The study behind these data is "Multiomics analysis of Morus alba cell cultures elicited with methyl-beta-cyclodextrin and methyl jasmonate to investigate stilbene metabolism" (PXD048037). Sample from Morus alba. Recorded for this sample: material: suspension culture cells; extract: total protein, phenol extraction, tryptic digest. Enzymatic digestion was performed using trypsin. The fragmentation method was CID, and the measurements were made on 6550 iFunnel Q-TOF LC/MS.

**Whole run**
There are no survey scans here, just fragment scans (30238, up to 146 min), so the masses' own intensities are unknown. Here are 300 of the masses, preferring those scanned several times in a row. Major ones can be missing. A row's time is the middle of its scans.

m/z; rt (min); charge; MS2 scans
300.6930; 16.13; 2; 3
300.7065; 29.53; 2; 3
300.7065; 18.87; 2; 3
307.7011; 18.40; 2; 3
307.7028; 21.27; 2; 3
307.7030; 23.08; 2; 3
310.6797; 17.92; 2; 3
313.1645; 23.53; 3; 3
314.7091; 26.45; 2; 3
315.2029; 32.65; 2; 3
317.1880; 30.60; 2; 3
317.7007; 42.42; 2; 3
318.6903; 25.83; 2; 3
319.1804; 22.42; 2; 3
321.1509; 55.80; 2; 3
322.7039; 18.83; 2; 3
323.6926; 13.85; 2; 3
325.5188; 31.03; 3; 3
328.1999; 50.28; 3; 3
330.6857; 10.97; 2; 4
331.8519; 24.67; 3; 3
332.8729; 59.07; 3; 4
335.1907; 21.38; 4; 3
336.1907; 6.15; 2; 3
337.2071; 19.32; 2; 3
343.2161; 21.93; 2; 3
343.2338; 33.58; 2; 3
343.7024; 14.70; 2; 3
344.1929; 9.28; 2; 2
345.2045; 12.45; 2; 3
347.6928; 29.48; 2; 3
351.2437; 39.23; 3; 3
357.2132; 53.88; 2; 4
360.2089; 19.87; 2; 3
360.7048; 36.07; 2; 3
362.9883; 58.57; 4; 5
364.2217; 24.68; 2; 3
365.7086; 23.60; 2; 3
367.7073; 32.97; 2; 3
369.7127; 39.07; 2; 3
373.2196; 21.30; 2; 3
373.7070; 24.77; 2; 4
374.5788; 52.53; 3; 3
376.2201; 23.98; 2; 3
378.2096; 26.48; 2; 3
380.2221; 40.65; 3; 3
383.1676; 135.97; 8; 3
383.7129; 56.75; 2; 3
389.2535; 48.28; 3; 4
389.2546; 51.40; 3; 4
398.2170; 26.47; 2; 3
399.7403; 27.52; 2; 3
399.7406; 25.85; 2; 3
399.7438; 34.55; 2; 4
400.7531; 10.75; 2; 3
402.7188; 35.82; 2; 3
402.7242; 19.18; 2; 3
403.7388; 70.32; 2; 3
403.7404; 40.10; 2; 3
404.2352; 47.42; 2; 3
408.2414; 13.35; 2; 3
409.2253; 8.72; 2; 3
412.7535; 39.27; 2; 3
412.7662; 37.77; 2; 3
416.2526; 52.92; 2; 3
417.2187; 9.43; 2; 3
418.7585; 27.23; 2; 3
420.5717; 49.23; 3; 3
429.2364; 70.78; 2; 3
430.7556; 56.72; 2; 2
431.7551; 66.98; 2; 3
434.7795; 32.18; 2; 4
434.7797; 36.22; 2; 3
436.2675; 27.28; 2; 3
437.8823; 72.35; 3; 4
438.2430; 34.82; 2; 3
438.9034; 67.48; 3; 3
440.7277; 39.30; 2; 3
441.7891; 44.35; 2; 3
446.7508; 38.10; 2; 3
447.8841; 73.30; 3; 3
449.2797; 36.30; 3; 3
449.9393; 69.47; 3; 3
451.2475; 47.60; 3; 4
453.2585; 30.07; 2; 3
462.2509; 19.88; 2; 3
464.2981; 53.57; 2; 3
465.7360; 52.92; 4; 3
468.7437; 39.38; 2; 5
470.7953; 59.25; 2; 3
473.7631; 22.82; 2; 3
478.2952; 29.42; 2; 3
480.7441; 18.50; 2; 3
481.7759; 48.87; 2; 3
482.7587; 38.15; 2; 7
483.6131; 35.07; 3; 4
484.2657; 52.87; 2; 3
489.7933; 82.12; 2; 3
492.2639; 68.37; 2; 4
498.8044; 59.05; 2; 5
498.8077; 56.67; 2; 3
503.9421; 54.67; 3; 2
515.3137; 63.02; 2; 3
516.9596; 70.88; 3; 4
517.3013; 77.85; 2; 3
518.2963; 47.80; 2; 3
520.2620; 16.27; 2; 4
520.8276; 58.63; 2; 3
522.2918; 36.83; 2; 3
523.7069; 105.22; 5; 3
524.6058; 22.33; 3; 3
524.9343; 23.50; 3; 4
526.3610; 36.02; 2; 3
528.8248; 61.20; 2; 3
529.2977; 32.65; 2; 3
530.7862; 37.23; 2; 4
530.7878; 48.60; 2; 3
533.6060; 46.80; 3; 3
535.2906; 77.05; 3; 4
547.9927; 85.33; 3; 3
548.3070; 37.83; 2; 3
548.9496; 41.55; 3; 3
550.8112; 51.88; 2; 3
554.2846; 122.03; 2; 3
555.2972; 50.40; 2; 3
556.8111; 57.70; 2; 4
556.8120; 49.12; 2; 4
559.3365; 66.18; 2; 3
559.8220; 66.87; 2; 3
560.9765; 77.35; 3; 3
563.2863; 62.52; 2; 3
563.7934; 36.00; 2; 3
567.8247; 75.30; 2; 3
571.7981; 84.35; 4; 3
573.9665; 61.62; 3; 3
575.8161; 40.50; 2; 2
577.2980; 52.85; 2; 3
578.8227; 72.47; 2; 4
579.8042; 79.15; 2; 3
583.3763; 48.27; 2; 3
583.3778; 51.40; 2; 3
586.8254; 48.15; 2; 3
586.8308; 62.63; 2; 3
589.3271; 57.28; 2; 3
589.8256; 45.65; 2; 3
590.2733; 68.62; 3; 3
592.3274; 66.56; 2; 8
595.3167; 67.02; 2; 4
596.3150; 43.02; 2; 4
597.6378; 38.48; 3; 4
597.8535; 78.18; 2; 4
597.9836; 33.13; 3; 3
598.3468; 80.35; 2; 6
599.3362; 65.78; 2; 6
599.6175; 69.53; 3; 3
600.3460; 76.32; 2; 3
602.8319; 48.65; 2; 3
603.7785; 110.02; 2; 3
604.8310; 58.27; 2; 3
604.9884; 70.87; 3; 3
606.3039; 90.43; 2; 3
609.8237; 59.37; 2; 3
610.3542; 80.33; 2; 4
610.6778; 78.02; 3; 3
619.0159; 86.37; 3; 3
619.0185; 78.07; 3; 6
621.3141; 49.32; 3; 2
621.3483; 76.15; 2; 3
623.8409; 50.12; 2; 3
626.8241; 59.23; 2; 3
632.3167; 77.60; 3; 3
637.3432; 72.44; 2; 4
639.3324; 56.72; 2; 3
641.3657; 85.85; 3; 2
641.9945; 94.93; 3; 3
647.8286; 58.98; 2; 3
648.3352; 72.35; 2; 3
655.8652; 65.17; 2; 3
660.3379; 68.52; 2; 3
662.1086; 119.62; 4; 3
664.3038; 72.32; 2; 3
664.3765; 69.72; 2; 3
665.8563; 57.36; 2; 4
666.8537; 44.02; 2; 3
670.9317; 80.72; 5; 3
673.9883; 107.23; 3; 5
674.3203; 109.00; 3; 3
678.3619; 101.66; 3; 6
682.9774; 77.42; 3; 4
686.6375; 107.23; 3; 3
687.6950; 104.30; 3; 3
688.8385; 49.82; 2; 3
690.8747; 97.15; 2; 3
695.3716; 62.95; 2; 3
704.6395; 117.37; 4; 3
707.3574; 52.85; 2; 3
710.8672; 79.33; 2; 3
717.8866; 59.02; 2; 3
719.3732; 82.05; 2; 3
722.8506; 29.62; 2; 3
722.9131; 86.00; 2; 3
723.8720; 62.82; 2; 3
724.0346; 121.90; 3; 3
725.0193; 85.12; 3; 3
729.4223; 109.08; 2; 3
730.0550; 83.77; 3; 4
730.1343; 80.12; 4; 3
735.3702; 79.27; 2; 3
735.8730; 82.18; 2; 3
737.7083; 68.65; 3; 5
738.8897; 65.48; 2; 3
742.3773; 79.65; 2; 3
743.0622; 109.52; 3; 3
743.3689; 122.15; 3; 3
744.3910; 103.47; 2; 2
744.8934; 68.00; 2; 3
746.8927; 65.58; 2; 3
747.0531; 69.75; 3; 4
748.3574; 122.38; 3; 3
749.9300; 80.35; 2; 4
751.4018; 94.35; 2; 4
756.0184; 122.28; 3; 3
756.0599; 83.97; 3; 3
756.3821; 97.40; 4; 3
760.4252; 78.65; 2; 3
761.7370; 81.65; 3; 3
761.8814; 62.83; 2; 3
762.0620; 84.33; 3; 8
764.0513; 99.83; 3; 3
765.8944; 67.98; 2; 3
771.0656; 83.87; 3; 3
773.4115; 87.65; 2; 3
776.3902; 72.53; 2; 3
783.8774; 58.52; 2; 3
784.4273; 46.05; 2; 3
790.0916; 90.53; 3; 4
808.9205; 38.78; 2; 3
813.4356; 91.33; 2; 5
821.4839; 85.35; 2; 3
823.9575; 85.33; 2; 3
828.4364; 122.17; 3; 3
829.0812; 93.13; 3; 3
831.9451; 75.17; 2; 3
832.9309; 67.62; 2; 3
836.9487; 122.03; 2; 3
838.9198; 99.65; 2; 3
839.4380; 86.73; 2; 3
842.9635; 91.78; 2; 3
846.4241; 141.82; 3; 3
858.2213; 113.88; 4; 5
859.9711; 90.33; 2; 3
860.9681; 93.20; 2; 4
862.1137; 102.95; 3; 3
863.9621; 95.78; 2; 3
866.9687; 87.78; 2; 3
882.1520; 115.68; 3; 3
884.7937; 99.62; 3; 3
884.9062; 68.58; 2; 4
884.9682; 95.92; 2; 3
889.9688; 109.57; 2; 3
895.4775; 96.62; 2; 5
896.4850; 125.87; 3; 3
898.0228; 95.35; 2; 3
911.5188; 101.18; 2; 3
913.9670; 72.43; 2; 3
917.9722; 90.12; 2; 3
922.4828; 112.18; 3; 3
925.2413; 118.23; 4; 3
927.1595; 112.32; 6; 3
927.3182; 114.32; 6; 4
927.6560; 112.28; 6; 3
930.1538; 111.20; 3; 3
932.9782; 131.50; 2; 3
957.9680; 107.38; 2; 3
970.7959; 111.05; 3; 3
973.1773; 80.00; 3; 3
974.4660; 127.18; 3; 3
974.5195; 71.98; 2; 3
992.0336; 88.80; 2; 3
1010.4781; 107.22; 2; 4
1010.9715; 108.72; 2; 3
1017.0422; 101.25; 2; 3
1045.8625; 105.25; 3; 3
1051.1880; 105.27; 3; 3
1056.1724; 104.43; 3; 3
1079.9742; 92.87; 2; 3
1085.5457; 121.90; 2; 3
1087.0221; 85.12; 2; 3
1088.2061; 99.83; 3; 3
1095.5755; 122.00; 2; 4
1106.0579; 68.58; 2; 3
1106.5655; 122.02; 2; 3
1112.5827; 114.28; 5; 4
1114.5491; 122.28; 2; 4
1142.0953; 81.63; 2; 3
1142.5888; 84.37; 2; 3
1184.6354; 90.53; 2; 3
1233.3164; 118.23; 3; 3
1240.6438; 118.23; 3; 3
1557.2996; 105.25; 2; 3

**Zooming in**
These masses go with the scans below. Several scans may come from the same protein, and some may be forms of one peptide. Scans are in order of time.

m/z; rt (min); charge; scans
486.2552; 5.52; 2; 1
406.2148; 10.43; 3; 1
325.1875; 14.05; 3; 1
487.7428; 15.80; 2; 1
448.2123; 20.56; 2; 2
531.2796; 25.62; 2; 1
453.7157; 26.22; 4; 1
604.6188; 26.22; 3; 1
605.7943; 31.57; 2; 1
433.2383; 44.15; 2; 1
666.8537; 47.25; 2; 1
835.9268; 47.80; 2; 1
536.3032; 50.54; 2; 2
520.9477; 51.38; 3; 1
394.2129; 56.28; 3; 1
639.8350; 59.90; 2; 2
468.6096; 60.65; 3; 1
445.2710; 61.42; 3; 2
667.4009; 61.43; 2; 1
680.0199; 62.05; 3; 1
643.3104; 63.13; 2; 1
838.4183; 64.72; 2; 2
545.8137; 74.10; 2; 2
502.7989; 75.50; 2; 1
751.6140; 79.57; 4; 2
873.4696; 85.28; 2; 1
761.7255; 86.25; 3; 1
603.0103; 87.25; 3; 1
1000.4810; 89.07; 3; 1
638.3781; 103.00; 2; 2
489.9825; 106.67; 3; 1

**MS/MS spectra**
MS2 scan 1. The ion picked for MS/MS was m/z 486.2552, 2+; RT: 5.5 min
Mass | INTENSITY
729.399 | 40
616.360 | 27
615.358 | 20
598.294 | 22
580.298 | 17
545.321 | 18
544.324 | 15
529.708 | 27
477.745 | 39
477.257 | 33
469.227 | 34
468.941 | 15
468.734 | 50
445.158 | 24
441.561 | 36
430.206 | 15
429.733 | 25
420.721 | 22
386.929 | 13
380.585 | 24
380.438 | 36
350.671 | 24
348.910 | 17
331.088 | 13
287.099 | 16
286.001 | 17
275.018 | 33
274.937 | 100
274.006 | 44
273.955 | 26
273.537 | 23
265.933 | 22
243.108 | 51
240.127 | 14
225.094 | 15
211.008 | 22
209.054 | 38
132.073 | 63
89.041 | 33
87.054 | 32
Assignment: NQNAAVQAR
Chance of being right: 0.98
Identified fragments: 544.324 (y5) | 615.358 (y6 +A) | 729.399 (y7 +N) | 243.108 (b2 +NQ) | 598.294 (b6) | 420.721 (y8-17(2+)) | 477.745 (precursor-17(2+))

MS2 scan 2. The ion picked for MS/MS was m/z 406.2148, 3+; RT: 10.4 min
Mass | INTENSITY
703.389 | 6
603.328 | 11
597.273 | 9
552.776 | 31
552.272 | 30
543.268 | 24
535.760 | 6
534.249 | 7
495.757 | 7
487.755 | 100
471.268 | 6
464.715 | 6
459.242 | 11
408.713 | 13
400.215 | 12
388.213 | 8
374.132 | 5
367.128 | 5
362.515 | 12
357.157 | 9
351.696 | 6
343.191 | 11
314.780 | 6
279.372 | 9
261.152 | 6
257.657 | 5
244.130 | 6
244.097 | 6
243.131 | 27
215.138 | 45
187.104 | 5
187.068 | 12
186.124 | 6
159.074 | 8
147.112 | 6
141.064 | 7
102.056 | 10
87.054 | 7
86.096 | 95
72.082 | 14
Assignment: LEGTNVDQGKR
Chance of being right: 0.99
Identified fragments: 603.328 (y5) | 351.696 (y6(2+) +V) | 408.713 (y7(2+) +N) | 459.242 (y8(2+) +T) | 487.755 (y9(2+) +G) | 552.272 (y10(2+) +E) | 243.131 (b2 +LE) | 471.268 (y4-17) | 343.191 (y6-17(2+)) | 543.268 (y10-18(2+)) | 597.273 (b6-17) | 215.138 (a2) | 400.215 (precursor-18(3+)) | 141.064 (internal-GT-18) | 159.074 (internal-GT) | 186.124 (internal-GK) | 187.068 (internal-EG) | 72.082 (imm(V)) | 86.096 (imm(L/I)) | 87.054 (imm(N)) | 102.056 (imm(E)) | 552.776 (y10(2+) M+1)

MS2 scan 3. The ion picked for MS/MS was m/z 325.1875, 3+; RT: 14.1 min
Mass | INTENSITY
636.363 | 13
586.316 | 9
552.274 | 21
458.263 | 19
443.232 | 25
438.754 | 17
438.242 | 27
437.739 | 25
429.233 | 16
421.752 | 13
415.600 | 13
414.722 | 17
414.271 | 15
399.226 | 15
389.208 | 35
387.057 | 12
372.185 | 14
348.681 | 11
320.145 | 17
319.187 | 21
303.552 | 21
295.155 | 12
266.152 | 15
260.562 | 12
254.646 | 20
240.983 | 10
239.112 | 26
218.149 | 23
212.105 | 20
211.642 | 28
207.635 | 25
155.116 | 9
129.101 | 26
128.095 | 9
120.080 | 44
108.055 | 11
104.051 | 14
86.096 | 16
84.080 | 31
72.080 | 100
Assignment: VTHVDFKK
Chance of being right: 0.80
Identified fragments: 211.642 (y3(2+) +FKK) | 636.363 (y5 +VD) | 437.739 (y7(2+) +TH) | 552.274 (b5) | 129.101 (y1-18) | 429.233 (y7-17(2+)) | 319.187 (precursor-18(3+)) | 72.080 (imm(V)) | 84.080 (imm(K-17)) | 120.080 (imm(F)) | 438.242 (y7(2+) M+1)

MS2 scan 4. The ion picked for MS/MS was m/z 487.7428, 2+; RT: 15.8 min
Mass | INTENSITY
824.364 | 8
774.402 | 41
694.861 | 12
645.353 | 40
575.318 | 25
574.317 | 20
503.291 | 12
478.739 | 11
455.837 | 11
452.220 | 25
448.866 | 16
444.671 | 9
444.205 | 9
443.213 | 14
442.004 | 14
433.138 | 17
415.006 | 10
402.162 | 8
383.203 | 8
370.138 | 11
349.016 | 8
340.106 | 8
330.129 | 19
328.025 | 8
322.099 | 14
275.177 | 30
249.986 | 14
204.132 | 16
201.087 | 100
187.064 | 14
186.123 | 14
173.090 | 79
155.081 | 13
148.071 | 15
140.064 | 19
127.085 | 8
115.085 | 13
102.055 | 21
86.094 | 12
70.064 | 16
Assignment: AEEAADIAGK
Chance of being right: 0.99
Identified fragments: 204.132 (y2 +GK) | 503.291 (y5 +DIA) | 574.317 (y6 +A) | 645.353 (y7 +A) | 774.402 (y8 +E) | 452.220 (y9(2+) +E) | 201.087 (b2 +AE) | 330.129 (b3 +E) | 186.123 (y2-18) | 443.213 (y9-18(2+)) | 173.090 (a2) | 478.739 (precursor-18(2+)) | 86.094 (imm(L/I)) | 102.055 (imm(E))

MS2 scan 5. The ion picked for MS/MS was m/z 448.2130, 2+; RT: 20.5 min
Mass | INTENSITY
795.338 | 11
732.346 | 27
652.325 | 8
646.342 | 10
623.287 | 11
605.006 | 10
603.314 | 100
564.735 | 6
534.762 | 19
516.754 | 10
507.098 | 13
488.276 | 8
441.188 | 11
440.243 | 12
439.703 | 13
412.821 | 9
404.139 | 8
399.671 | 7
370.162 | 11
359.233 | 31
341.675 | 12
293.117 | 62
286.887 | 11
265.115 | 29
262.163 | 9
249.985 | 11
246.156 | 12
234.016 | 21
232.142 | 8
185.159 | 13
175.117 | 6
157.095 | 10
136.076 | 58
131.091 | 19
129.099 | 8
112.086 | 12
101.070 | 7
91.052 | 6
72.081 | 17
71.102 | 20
Assignment: YQ[+0.9840]DELAR
Chance of being right: 0.99
Identified fragments: 175.117 (y1 +R) | 246.156 (y2 +A) | 359.233 (y3 +L) | 488.276 (y4 +E) | 603.314 (y5 +D) | 732.346 (y6 +Q[+0.9840]) | 293.117 (b2 +YQ[+0.9840]) | 265.115 (a2) | 439.703 (precursor-17(2+)) | 112.086 (imm(R-17)) | 136.076 (imm(Y))

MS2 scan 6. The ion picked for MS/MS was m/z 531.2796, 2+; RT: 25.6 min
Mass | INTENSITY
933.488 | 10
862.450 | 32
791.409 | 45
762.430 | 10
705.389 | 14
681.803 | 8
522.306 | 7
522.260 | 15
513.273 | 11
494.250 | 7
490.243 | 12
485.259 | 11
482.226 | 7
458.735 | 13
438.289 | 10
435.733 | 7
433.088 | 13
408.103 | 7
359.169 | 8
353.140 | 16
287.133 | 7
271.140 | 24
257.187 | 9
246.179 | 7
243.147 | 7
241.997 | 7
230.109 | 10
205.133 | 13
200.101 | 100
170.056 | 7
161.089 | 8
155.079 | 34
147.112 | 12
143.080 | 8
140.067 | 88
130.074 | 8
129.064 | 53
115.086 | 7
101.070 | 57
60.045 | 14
Assignment: GAAASTIDEVK
Chance of being right: 0.99
Identified fragments: 147.112 (y1 +K) | 246.179 (y2 +V) | 490.243 (y4 +DE) | 791.409 (y7 +STI) | 862.450 (y8 +A) | 933.488 (y9 +A) | 129.064 (b2 +GA) | 200.101 (b3 +A) | 271.140 (b4 +A) | 458.735 (y9-17(2+)) | 494.250 (y10-17(2+)) | 101.070 (a2) | 522.260 (precursor-18(2+)) | 115.086 (internal-AA-28) | 143.080 (internal-AA) | 60.045 (imm(S))

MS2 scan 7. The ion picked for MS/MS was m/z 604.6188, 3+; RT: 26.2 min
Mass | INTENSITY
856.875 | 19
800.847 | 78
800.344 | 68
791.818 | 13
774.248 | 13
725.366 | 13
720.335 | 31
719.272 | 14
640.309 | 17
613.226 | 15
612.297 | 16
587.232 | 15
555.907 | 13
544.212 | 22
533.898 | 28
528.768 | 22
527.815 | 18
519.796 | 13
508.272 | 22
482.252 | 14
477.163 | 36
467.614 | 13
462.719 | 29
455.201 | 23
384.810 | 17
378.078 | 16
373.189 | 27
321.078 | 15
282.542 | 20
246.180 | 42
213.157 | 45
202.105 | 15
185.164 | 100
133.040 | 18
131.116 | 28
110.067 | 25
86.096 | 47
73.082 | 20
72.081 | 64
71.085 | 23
Assignment: VLC[+57.0215]C[+57.0215]GVC[+57.0215]HTDVHQVK
Chance of being right: 0.90
Identified fragments: 246.180 (y2 +VK) | 482.252 (y8(2+)) | 640.309 (y11(2+) +GVC[+57.0215]) | 720.335 (y12(2+) +C[+57.0215]) | 800.344 (y13(2+) +C[+57.0215]) | 533.898 (y13(3+)) | 856.875 (y14(2+) +L) | 213.157 (b2 +VL) | 373.189 (b3 +C[+57.0215]) | 791.818 (y13-17(2+)) | 185.164 (a2) | 72.081 (imm(V)) | 86.096 (imm(L/I)) | 800.847 (y13(2+) M+1)

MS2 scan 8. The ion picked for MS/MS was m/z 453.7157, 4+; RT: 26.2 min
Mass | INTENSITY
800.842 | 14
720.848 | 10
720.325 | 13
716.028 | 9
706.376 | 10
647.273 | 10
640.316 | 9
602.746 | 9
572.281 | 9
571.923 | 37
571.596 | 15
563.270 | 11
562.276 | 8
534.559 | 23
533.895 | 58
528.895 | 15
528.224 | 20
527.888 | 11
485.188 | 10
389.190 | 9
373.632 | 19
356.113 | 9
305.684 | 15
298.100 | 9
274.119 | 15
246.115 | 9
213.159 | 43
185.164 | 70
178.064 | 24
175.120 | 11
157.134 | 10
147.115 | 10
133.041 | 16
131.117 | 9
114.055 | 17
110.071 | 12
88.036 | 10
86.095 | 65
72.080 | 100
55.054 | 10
Same neutral mass as scan 7, at another charge and at about the same time. Recurring here: scan 7's b2, y11(2+), y12(2+) and y13(3+).
Assignment: VLC[+57.0215]C[+57.0215]GVC[+57.0215]HTDVHQVK
Chance of being right: 0.98
Identified fragments: 147.115 (y1 +K) | 305.684 (y5(2+)) | 562.276 (y9(2+)) | 640.316 (y11(2+) +GV) | 720.325 (y12(2+) +C[+57.0215]) | 533.895 (y13(3+) +C[+57.0215]) | 571.596 (y14(3+) +L) | 213.159 (b2 +VL) | 185.164 (a2) | 298.100 (internal-C[+57.0215]H) | 72.080 (imm(V)) | 86.095 (imm(L/I)) | 110.071 (imm(H))

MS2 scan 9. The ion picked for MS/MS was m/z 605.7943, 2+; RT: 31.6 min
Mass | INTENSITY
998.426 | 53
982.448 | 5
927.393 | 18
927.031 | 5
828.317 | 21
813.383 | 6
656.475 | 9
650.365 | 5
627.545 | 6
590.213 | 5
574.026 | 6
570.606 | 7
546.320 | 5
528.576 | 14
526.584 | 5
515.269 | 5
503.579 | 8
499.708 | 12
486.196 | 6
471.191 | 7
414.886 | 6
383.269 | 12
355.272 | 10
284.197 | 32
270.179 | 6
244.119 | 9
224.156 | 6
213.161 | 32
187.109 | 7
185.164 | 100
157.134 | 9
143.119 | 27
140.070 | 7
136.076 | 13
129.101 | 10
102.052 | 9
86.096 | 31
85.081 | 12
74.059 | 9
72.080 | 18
Assignment: VIAVYC[+57.0215]DENK
Chance of being right: 0.90
Identified fragments: 828.317 (y6) | 927.393 (y7 +V) | 998.426 (y8 +A) | 499.708 (y8(2+)) | 213.161 (b2 +VI) | 284.197 (b3 +A) | 383.269 (b4 +V) | 546.320 (b5 +Y) | 129.101 (y1-18) | 185.164 (a2) | 355.272 (a4) | 72.080 (imm(V)) | 86.096 (imm(L/I)) | 136.076 (imm(Y))

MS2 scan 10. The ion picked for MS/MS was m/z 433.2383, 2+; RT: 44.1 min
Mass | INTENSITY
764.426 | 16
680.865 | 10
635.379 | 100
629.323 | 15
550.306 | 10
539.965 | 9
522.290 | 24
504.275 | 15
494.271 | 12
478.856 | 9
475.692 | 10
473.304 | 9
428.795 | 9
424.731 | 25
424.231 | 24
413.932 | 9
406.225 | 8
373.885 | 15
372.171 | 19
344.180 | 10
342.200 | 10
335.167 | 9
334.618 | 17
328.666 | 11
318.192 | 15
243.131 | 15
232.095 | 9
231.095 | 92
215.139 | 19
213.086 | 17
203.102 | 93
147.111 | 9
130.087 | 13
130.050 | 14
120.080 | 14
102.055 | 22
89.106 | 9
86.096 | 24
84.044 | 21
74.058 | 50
Assignment: TEIEVFK
Chance of being right: 0.95
Identified fragments: 147.111 (y1 +K) | 522.290 (y4 +EVF) | 635.379 (y5 +I) | 318.192 (y5(2+)) | 764.426 (y6 +E) | 231.095 (b2 +TE) | 344.180 (b3 +I) | 130.087 (y1-17) | 504.275 (y4-18) | 213.086 (b2-18) | 203.102 (a2) | 424.231 (precursor-18(2+)) | 424.731 (precursor-17(2+)) | 215.139 (internal-EI-28) | 243.131 (internal-EI) | 342.200 (internal-IEV) | 74.058 (imm(T)) | 84.044 (imm(E-18)) | 86.096 (imm(L/I)) | 102.055 (imm(E)) | 120.080 (imm(F))

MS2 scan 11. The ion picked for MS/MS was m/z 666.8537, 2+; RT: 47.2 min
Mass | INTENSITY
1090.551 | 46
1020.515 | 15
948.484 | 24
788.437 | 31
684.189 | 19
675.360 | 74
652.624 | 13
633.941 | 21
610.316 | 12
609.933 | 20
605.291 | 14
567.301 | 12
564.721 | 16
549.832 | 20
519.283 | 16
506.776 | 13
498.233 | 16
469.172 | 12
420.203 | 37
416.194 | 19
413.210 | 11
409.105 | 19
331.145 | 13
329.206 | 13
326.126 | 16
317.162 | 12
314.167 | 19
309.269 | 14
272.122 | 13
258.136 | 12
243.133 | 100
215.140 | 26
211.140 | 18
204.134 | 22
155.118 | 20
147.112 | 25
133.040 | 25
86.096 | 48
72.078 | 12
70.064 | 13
Assignment: LEAAC[+57.0215]IGVVESGK
Chance of being right: 0.90
Identified fragments: 147.112 (y1 +K) | 204.134 (y2 +G) | 420.203 (y4 +ES) | 519.283 (y5 +V) | 675.360 (y7 +GV) | 788.437 (y8 +I) | 948.484 (y9 +C[+57.0215]) | 1090.551 (y11 +AA) | 243.133 (b2 +LE) | 314.167 (b3 +A) | 215.140 (a2) | 272.122 (internal-EAA) | 331.145 (internal-C[+57.0215]IG) | 416.194 (internal-AAC[+57.0215]I) | 72.078 (imm(V)) | 86.096 (imm(L/I))

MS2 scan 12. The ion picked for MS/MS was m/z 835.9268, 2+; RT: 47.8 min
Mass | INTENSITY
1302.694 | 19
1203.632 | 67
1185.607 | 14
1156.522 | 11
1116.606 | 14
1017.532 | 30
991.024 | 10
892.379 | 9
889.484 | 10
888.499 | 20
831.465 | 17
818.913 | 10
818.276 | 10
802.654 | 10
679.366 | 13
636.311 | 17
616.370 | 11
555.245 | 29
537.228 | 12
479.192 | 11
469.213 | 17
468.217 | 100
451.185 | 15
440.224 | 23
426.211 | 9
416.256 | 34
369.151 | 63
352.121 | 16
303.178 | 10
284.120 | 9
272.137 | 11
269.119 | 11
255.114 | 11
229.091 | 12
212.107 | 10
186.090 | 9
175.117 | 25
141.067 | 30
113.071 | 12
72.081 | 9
Assignment: none found

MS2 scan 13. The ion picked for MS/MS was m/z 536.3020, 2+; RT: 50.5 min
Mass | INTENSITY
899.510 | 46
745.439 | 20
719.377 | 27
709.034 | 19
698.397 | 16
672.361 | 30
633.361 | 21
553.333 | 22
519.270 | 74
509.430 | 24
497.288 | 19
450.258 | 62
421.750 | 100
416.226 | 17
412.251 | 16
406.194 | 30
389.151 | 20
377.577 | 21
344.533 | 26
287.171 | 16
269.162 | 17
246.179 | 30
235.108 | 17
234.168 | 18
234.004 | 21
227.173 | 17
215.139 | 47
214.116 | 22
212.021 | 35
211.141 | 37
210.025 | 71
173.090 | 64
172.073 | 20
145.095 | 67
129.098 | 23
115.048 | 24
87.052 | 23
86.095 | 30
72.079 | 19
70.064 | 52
Assignment: TAGPLIIAC[+57.0215]R
Chance of being right: 0.99
Identified fragments: 519.270 (y4) | 745.439 (y6 +LI) | 421.750 (y7(2+) +P) | 899.510 (y8 +G) | 450.258 (y8(2+)) | 173.090 (b2 +TA) | 553.333 (b6) | 145.095 (a2) | 227.173 (internal-LI) | 70.064 (imm(P)) | 86.095 (imm(L/I))

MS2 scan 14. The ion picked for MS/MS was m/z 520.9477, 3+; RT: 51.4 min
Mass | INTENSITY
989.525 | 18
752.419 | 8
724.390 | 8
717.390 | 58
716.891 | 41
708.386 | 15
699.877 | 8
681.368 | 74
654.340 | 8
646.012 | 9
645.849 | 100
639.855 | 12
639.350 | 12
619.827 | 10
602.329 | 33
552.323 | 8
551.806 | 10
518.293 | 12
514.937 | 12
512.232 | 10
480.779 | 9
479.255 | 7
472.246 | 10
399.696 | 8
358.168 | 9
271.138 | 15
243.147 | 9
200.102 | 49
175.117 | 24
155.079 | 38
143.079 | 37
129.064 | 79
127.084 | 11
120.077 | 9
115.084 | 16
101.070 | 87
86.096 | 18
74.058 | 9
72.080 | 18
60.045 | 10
Against scan 6, the neutral mass is about 499.28 Da heavier. The peaks in common include that scan's b2, b3 and b4. Moved by the same mass: scan 6's y4 to 989.525 (y8 here).
Assignment: GAAASTIDEVKETIR
Chance of being right: 0.99
Identified fragments: 175.117 (y1 +R) | 518.293 (y4 +ETI) | 989.525 (y8) | 551.806 (y9(2+) +I) | 602.329 (y10(2+) +T) | 645.849 (y11(2+) +S) | 681.368 (y12(2+) +A) | 716.891 (y13(2+) +A) | 129.064 (b2 +GA) | 200.102 (b3 +A) | 271.138 (b4 +A) | 358.168 (b5 +S) | 708.386 (y13-17(2+)) | 101.070 (a2) | 514.937 (precursor-18(3+)) | 143.079 (internal-AA) | 60.045 (imm(S)) | 72.080 (imm(V)) | 74.058 (imm(T)) | 86.096 (imm(L/I)) | 717.390 (y13(2+) M+1)

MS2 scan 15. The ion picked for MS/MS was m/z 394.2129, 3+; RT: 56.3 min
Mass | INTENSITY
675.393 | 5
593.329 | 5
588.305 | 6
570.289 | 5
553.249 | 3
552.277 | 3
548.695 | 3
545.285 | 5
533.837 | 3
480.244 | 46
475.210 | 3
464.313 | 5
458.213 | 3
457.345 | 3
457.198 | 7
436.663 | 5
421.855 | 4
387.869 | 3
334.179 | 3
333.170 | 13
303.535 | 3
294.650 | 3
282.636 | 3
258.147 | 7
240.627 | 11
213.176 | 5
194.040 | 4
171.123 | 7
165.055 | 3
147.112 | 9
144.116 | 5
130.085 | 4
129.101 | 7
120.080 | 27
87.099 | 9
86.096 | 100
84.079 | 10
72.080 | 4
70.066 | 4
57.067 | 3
Assignment: LVYEPVGFEK
Chance of being right: 0.30
Alternative assignments: DEKTLLFGEK selected as M+1 0.10
Different peptides fit this precursor.
Identified fragments, assuming the first: 147.112 (y1 +K) | 480.244 (y4 +GFE) | 240.627 (y4(2+)) | 129.101 (y1-18) | 130.085 (y1-17) | 258.147 (y2-18) | 70.066 (imm(P)) | 72.080 (imm(V)) | 84.079 (imm(K-17)) | 86.096 (imm(L/I)) | 120.080 (imm(F)) | 87.099 (imm(L/I) M+1)

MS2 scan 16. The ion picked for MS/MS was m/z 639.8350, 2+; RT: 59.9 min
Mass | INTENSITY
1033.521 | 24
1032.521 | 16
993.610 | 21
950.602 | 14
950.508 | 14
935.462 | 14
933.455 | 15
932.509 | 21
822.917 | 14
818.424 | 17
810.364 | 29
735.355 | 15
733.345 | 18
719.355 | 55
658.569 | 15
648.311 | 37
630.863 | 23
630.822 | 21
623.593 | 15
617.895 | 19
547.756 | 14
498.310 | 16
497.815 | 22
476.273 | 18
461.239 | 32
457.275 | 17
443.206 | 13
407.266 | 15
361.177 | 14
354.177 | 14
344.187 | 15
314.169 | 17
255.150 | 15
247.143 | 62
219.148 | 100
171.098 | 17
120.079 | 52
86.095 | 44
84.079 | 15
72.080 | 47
Assignment: FVVDVAGSKLDE
Chance of being right: 0.90
Identified fragments: 648.311 (y6) | 719.355 (y7 +A) | 818.424 (y8 +V) | 933.455 (y9 +D) | 1032.521 (y10 +V) | 247.143 (b2 +FV) | 461.239 (b4 +VD) | 219.148 (a2) | 630.822 (precursor-18(2+)) | 314.169 (internal-VVD) | 72.080 (imm(V)) | 86.095 (imm(L/I)) | 120.079 (imm(F))

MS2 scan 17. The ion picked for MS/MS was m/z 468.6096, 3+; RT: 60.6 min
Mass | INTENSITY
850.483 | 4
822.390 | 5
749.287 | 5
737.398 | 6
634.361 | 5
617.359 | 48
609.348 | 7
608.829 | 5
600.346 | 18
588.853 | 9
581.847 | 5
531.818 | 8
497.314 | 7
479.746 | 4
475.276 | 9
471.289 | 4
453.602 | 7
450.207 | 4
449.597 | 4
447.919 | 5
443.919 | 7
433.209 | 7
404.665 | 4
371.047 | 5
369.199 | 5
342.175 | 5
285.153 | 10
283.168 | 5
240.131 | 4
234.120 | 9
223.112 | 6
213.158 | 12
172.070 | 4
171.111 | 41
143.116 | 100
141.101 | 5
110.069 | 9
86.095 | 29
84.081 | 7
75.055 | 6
Assignment: GLGNIVLHPSLQR
Chance of being right: 0.99
Identified fragments: 600.346 (y5) | 737.398 (y6 +H) | 369.199 (y6(2+)) | 850.483 (y7 +L) | 475.276 (y8(2+) +V) | 531.818 (y9(2+) +I) | 588.853 (y10(2+) +N) | 617.359 (y11(2+) +G) | 449.597 (y12(3+) +L) | 171.111 (b2 +GL) | 342.175 (b4 +GN) | 608.829 (y11-17(2+)) | 143.116 (a2) | 172.070 (internal-GN) | 213.158 (internal-IV) | 285.153 (internal-LGN) | 86.095 (imm(L/I)) | 110.069 (imm(H))

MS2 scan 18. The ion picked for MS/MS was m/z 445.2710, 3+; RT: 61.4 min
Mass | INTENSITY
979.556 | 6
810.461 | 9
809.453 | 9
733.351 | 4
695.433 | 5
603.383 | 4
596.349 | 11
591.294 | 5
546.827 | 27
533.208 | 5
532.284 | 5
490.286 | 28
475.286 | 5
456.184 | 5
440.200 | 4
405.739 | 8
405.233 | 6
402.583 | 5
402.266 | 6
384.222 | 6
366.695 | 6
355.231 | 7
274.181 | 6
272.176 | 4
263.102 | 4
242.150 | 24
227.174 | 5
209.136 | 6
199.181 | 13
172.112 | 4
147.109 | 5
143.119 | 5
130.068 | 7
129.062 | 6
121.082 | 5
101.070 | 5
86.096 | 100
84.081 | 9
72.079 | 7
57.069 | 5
Assignment: GAILGLGGVGHVGVK
Chance of being right: 0.99
Identified fragments: 402.266 (y4) | 596.349 (y6 +GH) | 695.433 (y7 +V) | 809.453 (y9 +GG) | 405.233 (y9(2+)) | 979.556 (y11 +GL) | 490.286 (y11(2+)) | 546.827 (y12(2+) +L) | 603.383 (y13(2+) +I) | 402.583 (y13(3+)) | 242.150 (b3 +GAI) | 355.231 (b4 +L) | 101.070 (a2) | 199.181 (internal-IL-28) | 227.174 (internal-IL) | 72.079 (imm(V)) | 84.081 (imm(K-17)) | 86.096 (imm(L/I)) | 810.461 (y9 M+1)

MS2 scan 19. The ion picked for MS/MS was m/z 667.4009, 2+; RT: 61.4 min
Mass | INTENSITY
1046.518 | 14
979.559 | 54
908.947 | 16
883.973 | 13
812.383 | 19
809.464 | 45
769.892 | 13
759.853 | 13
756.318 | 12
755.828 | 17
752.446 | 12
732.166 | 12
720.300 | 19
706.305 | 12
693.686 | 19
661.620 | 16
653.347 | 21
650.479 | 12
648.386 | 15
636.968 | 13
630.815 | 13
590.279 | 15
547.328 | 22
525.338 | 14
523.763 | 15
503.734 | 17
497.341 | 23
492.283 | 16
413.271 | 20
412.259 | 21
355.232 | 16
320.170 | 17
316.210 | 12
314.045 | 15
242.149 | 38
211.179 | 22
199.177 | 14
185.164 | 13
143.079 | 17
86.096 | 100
The same neutral mass as scan 18, at another charge and at about the same time. Shared peaks include that scan's b3, b4, y9 and y11.
Assignment: GAILGLGGVGHVGVK
Chance of being right: 0.90
Identified fragments: 752.446 (y8) | 809.464 (y9 +G) | 979.559 (y11 +GL) | 242.149 (b3 +GAI) | 355.232 (b4 +L) | 412.259 (b5 +G) | 525.338 (b6 +L) | 497.341 (a6) | 86.096 (imm(L/I))

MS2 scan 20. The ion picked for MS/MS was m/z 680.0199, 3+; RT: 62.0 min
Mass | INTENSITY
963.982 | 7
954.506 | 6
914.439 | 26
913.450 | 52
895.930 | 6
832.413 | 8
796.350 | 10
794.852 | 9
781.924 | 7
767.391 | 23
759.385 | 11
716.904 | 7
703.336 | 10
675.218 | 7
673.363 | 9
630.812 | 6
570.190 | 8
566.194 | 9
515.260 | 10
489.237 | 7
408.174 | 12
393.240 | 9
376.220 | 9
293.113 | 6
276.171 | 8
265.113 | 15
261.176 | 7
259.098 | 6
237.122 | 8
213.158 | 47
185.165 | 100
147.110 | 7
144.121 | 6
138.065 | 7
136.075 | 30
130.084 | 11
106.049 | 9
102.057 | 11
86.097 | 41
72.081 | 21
Assignment: LVYEPEQGEKTEIEVFK
Chance of being right: 0.90
Identified fragments: 147.110 (y1 +K) | 393.240 (y3 +VF) | 767.391 (y13(2+)) | 913.450 (y15(2+) +YE) | 213.158 (b2 +LV) | 376.220 (b3 +Y) | 130.084 (y1-17) | 276.171 (y2-18) | 185.165 (a2) | 293.113 (internal-YE) | 72.081 (imm(V)) | 86.097 (imm(L/I)) | 136.075 (imm(Y))

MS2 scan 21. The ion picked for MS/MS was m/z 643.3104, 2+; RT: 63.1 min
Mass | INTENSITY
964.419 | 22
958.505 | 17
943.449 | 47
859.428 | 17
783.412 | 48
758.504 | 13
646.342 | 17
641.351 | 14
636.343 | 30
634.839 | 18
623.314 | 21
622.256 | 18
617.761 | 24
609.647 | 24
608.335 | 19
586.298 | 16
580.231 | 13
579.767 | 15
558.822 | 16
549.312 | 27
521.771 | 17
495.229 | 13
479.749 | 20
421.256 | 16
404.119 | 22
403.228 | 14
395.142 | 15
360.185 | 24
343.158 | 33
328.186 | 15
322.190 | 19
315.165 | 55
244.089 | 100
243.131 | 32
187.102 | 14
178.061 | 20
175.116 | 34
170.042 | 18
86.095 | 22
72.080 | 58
Assignment: AGDVC[+57.0215]FSQVFR
Chance of being right: 0.90
Identified fragments: 175.116 (y1 +R) | 322.190 (y2 +F) | 421.256 (y3 +V) | 549.312 (y4 +Q) | 636.343 (y5 +S) | 783.412 (y6 +F) | 943.449 (y7 +C[+57.0215]) | 521.771 (y8(2+) +V) | 244.089 (b3 +AGD) | 343.158 (b4 +V) | 964.419 (b9) | 315.165 (a4) | 72.080 (imm(V))

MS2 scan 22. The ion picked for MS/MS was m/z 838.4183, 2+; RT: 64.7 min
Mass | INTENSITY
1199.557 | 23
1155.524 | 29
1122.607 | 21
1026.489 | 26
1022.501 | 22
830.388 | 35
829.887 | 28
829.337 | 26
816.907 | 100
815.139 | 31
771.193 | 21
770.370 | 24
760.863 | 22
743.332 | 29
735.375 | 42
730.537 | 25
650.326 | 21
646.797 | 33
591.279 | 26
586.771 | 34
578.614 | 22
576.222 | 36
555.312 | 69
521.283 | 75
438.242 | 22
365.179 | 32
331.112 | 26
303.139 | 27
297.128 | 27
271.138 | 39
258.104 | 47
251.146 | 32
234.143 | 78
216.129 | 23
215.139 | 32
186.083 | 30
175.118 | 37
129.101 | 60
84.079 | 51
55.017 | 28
Assignment: [+43.0058]-LNIHEYQGAELMSK
Chance of being right: 0.80
Identified fragments: 234.143 (y2 +SK) | 365.179 (y3 +M) | 735.375 (y7) | 1026.489 (y9 +YQ) | 1155.524 (y10 +E) | 646.797 (y11(2+) +H) | 271.138 (b2 +[+43.0058]-LN) | 521.283 (b4 +IH) | 650.326 (b5 +E) | 216.129 (y2-18) | 129.101 (a1) | 829.887 (precursor-17(2+)) | 84.079 (imm(K-17)) | 830.388 (precursor-17(2+) M+1)

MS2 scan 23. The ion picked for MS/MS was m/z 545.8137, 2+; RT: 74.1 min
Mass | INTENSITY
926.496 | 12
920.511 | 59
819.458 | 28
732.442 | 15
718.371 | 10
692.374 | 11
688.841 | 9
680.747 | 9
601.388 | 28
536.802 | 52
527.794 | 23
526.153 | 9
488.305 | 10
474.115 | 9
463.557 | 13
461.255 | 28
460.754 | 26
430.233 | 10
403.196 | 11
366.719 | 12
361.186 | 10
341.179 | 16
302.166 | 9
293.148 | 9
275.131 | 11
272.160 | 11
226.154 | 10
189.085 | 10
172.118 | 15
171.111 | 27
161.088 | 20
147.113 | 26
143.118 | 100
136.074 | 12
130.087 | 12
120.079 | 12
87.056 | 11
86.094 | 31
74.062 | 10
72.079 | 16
Assignment: GLTSMIEIVK
Chance of being right: 0.99
Identified fragments: 147.113 (y1 +K) | 488.305 (y4 +EIV) | 601.388 (y5 +I) | 732.442 (y6 +M) | 366.719 (y6(2+)) | 819.458 (y7 +S) | 920.511 (y8 +T) | 460.754 (y8(2+)) | 171.111 (b2 +GL) | 272.160 (b3 +T) | 130.087 (y1-17) | 341.179 (b4-18) | 926.496 (b9-18) | 143.118 (a2) | 536.802 (precursor-18(2+)) | 189.085 (internal-TS) | 72.079 (imm(V)) | 86.094 (imm(L/I)) | 461.255 (y8(2+) M+1)

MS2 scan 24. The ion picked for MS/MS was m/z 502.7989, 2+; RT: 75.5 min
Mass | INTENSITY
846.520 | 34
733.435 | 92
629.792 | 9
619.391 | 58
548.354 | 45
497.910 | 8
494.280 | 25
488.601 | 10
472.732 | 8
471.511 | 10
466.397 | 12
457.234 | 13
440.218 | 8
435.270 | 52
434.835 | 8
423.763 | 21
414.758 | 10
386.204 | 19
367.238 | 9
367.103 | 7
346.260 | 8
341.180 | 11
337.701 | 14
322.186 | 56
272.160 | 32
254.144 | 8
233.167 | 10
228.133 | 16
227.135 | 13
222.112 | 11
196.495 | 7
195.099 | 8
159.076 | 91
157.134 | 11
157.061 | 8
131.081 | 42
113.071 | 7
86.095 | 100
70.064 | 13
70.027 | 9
Assignment: SALNALLFR
Chance of being right: 0.99
Identified fragments: 322.186 (y2 +FR) | 435.270 (y3 +L) | 548.354 (y4 +L) | 619.391 (y5 +A) | 733.435 (y6 +N) | 846.520 (y7 +L) | 423.763 (y7(2+)) | 159.076 (b2 +SA) | 272.160 (b3 +L) | 386.204 (b4 +N) | 457.234 (b5 +A) | 440.218 (b5-17) | 131.081 (a2) | 494.280 (precursor-17(2+)) | 228.133 (internal-LN) | 86.095 (imm(L/I))

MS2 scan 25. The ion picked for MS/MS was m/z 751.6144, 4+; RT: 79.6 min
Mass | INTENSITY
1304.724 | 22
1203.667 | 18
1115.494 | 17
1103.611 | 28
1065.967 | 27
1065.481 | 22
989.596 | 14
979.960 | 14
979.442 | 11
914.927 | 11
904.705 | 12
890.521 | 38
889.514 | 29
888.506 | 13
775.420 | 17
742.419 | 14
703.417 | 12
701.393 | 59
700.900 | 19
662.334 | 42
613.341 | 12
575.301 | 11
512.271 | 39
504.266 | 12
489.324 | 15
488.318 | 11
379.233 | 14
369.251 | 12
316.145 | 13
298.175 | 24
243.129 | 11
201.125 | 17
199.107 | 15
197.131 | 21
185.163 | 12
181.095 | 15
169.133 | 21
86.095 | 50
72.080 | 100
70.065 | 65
Assignment: unknown

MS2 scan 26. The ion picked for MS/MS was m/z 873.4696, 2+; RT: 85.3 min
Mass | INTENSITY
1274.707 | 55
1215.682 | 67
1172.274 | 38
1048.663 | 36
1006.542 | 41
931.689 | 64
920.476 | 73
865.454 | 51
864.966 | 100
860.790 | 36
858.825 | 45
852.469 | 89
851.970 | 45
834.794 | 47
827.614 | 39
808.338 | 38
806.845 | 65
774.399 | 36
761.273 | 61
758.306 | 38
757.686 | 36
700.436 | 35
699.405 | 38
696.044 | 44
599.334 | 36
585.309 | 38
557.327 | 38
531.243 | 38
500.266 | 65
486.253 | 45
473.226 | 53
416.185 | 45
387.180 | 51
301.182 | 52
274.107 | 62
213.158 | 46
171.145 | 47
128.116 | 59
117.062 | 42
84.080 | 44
Assignment: unidentified

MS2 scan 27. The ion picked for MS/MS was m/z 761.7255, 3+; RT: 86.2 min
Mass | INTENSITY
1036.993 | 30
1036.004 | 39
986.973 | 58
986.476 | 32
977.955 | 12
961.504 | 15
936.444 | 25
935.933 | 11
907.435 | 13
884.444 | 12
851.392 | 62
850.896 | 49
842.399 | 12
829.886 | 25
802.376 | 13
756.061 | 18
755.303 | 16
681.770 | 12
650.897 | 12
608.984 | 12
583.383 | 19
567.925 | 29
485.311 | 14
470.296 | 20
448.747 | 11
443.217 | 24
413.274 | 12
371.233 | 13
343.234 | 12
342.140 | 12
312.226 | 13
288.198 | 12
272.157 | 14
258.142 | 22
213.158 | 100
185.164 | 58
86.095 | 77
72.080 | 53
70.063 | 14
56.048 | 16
Assignment: no reliable match

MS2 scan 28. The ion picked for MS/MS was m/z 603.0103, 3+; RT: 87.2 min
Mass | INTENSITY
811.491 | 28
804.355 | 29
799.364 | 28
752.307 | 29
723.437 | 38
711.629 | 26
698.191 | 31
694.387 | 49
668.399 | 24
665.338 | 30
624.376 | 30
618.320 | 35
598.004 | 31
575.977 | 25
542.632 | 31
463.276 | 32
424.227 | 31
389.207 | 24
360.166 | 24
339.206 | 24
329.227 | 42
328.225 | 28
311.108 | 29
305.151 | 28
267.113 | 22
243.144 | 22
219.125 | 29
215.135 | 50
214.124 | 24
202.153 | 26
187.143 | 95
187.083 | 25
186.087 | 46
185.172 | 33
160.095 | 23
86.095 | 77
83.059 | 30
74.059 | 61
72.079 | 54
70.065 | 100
Assignment: not identified

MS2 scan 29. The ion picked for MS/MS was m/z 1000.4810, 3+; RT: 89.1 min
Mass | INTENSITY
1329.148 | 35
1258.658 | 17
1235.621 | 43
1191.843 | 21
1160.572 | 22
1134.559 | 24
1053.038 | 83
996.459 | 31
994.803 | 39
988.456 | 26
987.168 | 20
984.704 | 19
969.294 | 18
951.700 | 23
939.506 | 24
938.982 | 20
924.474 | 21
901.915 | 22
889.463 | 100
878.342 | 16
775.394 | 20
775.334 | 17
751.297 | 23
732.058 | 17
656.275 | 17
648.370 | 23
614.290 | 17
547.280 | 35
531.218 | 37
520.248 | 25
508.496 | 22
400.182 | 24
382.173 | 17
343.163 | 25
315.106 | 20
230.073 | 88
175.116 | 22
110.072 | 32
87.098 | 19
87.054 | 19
Assignment: NDLGMSNYPMVPGHEVVGEVVEVGSEVR
Chance of being right: 0.90
Identified fragments: 175.116 (y1 +R) | 547.280 (y5) | 775.394 (y7 +EV) | 1258.658 (y12) | 889.463 (y17(2+)) | 938.982 (y18(2+) +V) | 1053.038 (y20(2+) +PM) | 1134.559 (y21(2+) +Y) | 1329.148 (y25(2+)) | 230.073 (b2 +ND) | 343.163 (b3 +L) | 400.182 (b4 +G) | 531.218 (b5 +M) | 382.173 (b4-18) | 878.342 (b8-17) | 87.054 (a1) | 994.803 (precursor-17(3+)) | 520.248 (internal-PGHEV) | 110.072 (imm(H))

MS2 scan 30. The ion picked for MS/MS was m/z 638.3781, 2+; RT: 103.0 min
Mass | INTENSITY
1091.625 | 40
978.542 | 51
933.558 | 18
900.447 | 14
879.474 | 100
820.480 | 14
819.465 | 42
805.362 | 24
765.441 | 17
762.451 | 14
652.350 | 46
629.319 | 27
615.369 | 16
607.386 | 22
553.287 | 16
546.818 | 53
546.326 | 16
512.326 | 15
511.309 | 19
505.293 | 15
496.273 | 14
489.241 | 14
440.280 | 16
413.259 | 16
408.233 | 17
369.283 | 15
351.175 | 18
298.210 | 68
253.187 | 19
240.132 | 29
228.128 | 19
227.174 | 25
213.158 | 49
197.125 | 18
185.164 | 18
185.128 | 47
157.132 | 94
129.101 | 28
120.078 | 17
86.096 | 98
Assignment: AILVNIFGGIMK
Chance of being right: 0.90
Identified fragments: 652.350 (y6) | 765.441 (y7 +I) | 879.474 (y8 +N) | 978.542 (y9 +V) | 1091.625 (y10 +L) | 546.326 (y10(2+)) | 185.128 (b2 +AI) | 298.210 (b3 +L) | 129.101 (y1-18) | 607.386 (b6-17) | 157.132 (a2) | 185.164 (internal-LV-28) | 213.158 (internal-LV) | 227.174 (internal-IL) | 86.096 (imm(L/I)) | 120.078 (imm(F))

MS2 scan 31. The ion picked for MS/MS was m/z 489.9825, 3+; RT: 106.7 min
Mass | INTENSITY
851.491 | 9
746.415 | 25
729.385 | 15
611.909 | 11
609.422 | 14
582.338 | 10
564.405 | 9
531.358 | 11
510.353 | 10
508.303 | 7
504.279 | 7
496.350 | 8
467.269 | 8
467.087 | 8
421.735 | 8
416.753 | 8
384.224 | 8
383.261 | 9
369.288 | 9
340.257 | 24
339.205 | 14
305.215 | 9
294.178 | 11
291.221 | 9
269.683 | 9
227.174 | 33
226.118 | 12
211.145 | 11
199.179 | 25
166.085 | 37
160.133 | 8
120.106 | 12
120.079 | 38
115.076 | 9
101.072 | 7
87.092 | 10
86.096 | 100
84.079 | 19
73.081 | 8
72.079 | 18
Assignment: LILLGVINKPLQF
Chance of being right: 0.99
Identified fragments: 166.085 (y1 +F) | 504.279 (y4 +PLQ) | 746.415 (y6 +NK) | 508.303 (y9(2+) +GVI) | 227.174 (b2 +LI) | 340.257 (b3 +L) | 531.358 (b10(2+)) | 729.385 (y6-17) | 199.179 (a2) | 211.145 (internal-PL) | 383.261 (internal-LLGV) | 384.224 (internal-GVIN) | 72.079 (imm(V)) | 84.079 (imm(K-17)) | 86.096 (imm(L/I)) | 120.079 (imm(F))

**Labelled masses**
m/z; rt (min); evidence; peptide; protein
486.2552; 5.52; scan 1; NQNAAVQAR; U1 small nuclear ribonucleoprotein 70 kDa (W9SDG3)
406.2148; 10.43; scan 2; LEGTNVDQGKR; Succinate--CoA ligase [ADP-forming] subunit beta, mitochondrial (W9R0G6)
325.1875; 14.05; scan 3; VTHVDFKK (uncertain); 26S proteasome regulatory subunit 4-B-like protein (W9SS15), if the peptide is right
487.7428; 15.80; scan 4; AEEAADIAGK; Succinate--CoA ligase [ADP-forming] subunit beta, mitochondrial (W9R0G6)
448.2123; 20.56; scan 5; YQ[+0.9840]DELAR; ATPase family AAA domain-containing protein 3 (W9RLP8)
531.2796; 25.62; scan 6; GAAASTIDEVK; Succinate--CoA ligase [ADP-forming] subunit beta, mitochondrial (W9R0G6)
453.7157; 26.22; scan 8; VLC[+57.0215]C[+57.0215]GVC[+57.0215]HTDVHQVK; CAD1
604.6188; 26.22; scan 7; VLC[+57.0215]C[+57.0215]GVC[+57.0215]HTDVHQVK; CAD1
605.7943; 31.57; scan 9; VIAVYC[+57.0215]DENK; Eukaryotic peptide chain release factor GTP-binding subunit (W9SCB4)
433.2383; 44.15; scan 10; TEIEVFK; Isocitrate dehydrogenase [NADP] (W9REQ0)
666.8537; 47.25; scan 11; LEAAC[+57.0215]IGVVESGK; Isocitrate dehydrogenase [NADP] (W9REQ0)
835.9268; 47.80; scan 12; unassigned; -
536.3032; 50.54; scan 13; TAGPLIIAC[+57.0215]R; Succinate--CoA ligase [ADP-forming] subunit beta, mitochondrial (W9R0G6)
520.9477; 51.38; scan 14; GAAASTIDEVKETIR; Succinate--CoA ligase [ADP-forming] subunit beta, mitochondrial (W9R0G6)
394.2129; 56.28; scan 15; LVYEPVGFEK (only a guess); a variant or close relative of Isocitrate dehydrogenase [NADP] (W9REQ0), if the peptide is right
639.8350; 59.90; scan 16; FVVDVAGSKLDE; CAD1
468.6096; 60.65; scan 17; GLGNIVLHPSLQR; ATPase family AAA domain-containing protein 3 (W9RLP8)
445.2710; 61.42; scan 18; GAILGLGGVGHVGVK; CAD1
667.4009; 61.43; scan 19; GAILGLGGVGHVGVK; CAD1
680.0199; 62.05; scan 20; LVYEPEQGEKTEIEVFK; Isocitrate dehydrogenase [NADP] (W9REQ0)
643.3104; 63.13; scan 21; AGDVC[+57.0215]FSQVFR; Pre-mRNA-splicing factor SF2 (W9S4L6)
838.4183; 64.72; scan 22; [+43.0058]-LNIHEYQGAELMSK (uncertain); Succinate--CoA ligase [ADP-forming] subunit beta, mitochondrial (W9R0G6), if the peptide is right
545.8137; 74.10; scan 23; GLTSMIEIVK; CAD1
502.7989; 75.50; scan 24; SALNALLFR; ATPase family AAA domain-containing protein 3 (W9RLP8)
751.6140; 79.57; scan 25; unassigned; -
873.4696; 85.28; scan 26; unassigned; -
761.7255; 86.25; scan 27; unassigned; -
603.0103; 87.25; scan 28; unassigned; -
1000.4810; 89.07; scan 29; NDLGMSNYPMVPGHEVVGEVVEVGSEVR; CAD1
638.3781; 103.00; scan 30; AILVNIFGGIMK; Succinate--CoA ligase [ADP-forming] subunit beta, mitochondrial (W9R0G6)
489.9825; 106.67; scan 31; LILLGVINKPLQF; CAD1

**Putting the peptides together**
- Scans 2, 4, 6, 13, 14 and 30: 6 peptides of Succinate--CoA ligase [ADP-forming] subunit beta, mitochondrial (L484_005931, W9R0G6, Morus notabilis). These scans cover residues 49-63, 101-110, 153-162, 348-359 and 384-394 of its 422 residues. Scan 22 may belong here too.
- Scans 5, 17 and 24: 3 peptides of ATPase family AAA domain-containing protein 3 (L484_014591, W9RLP8, Morus notabilis). These scans cover residues 156-162, 359-371 and 476-484 of its 634 residues.
- Scans 7, 8, 16, 18, 19, 23, 29 and 31: 6 peptides of Cinnamyl alcohol dehydrogenase (CAD1, A0A679C7U4, Morus alba). These scans cover residues 41-83, 184-198, 271-283, 317-326 and 346-357 of its 357 residues.
- Scans 10, 11 and 20: 3 peptides of Isocitrate dehydrogenase [NADP] (L484_007809, W9REQ0, Morus notabilis). These scans cover residues 156-172 and 360-372 of its 411 residues. Scan 15 may belong here too.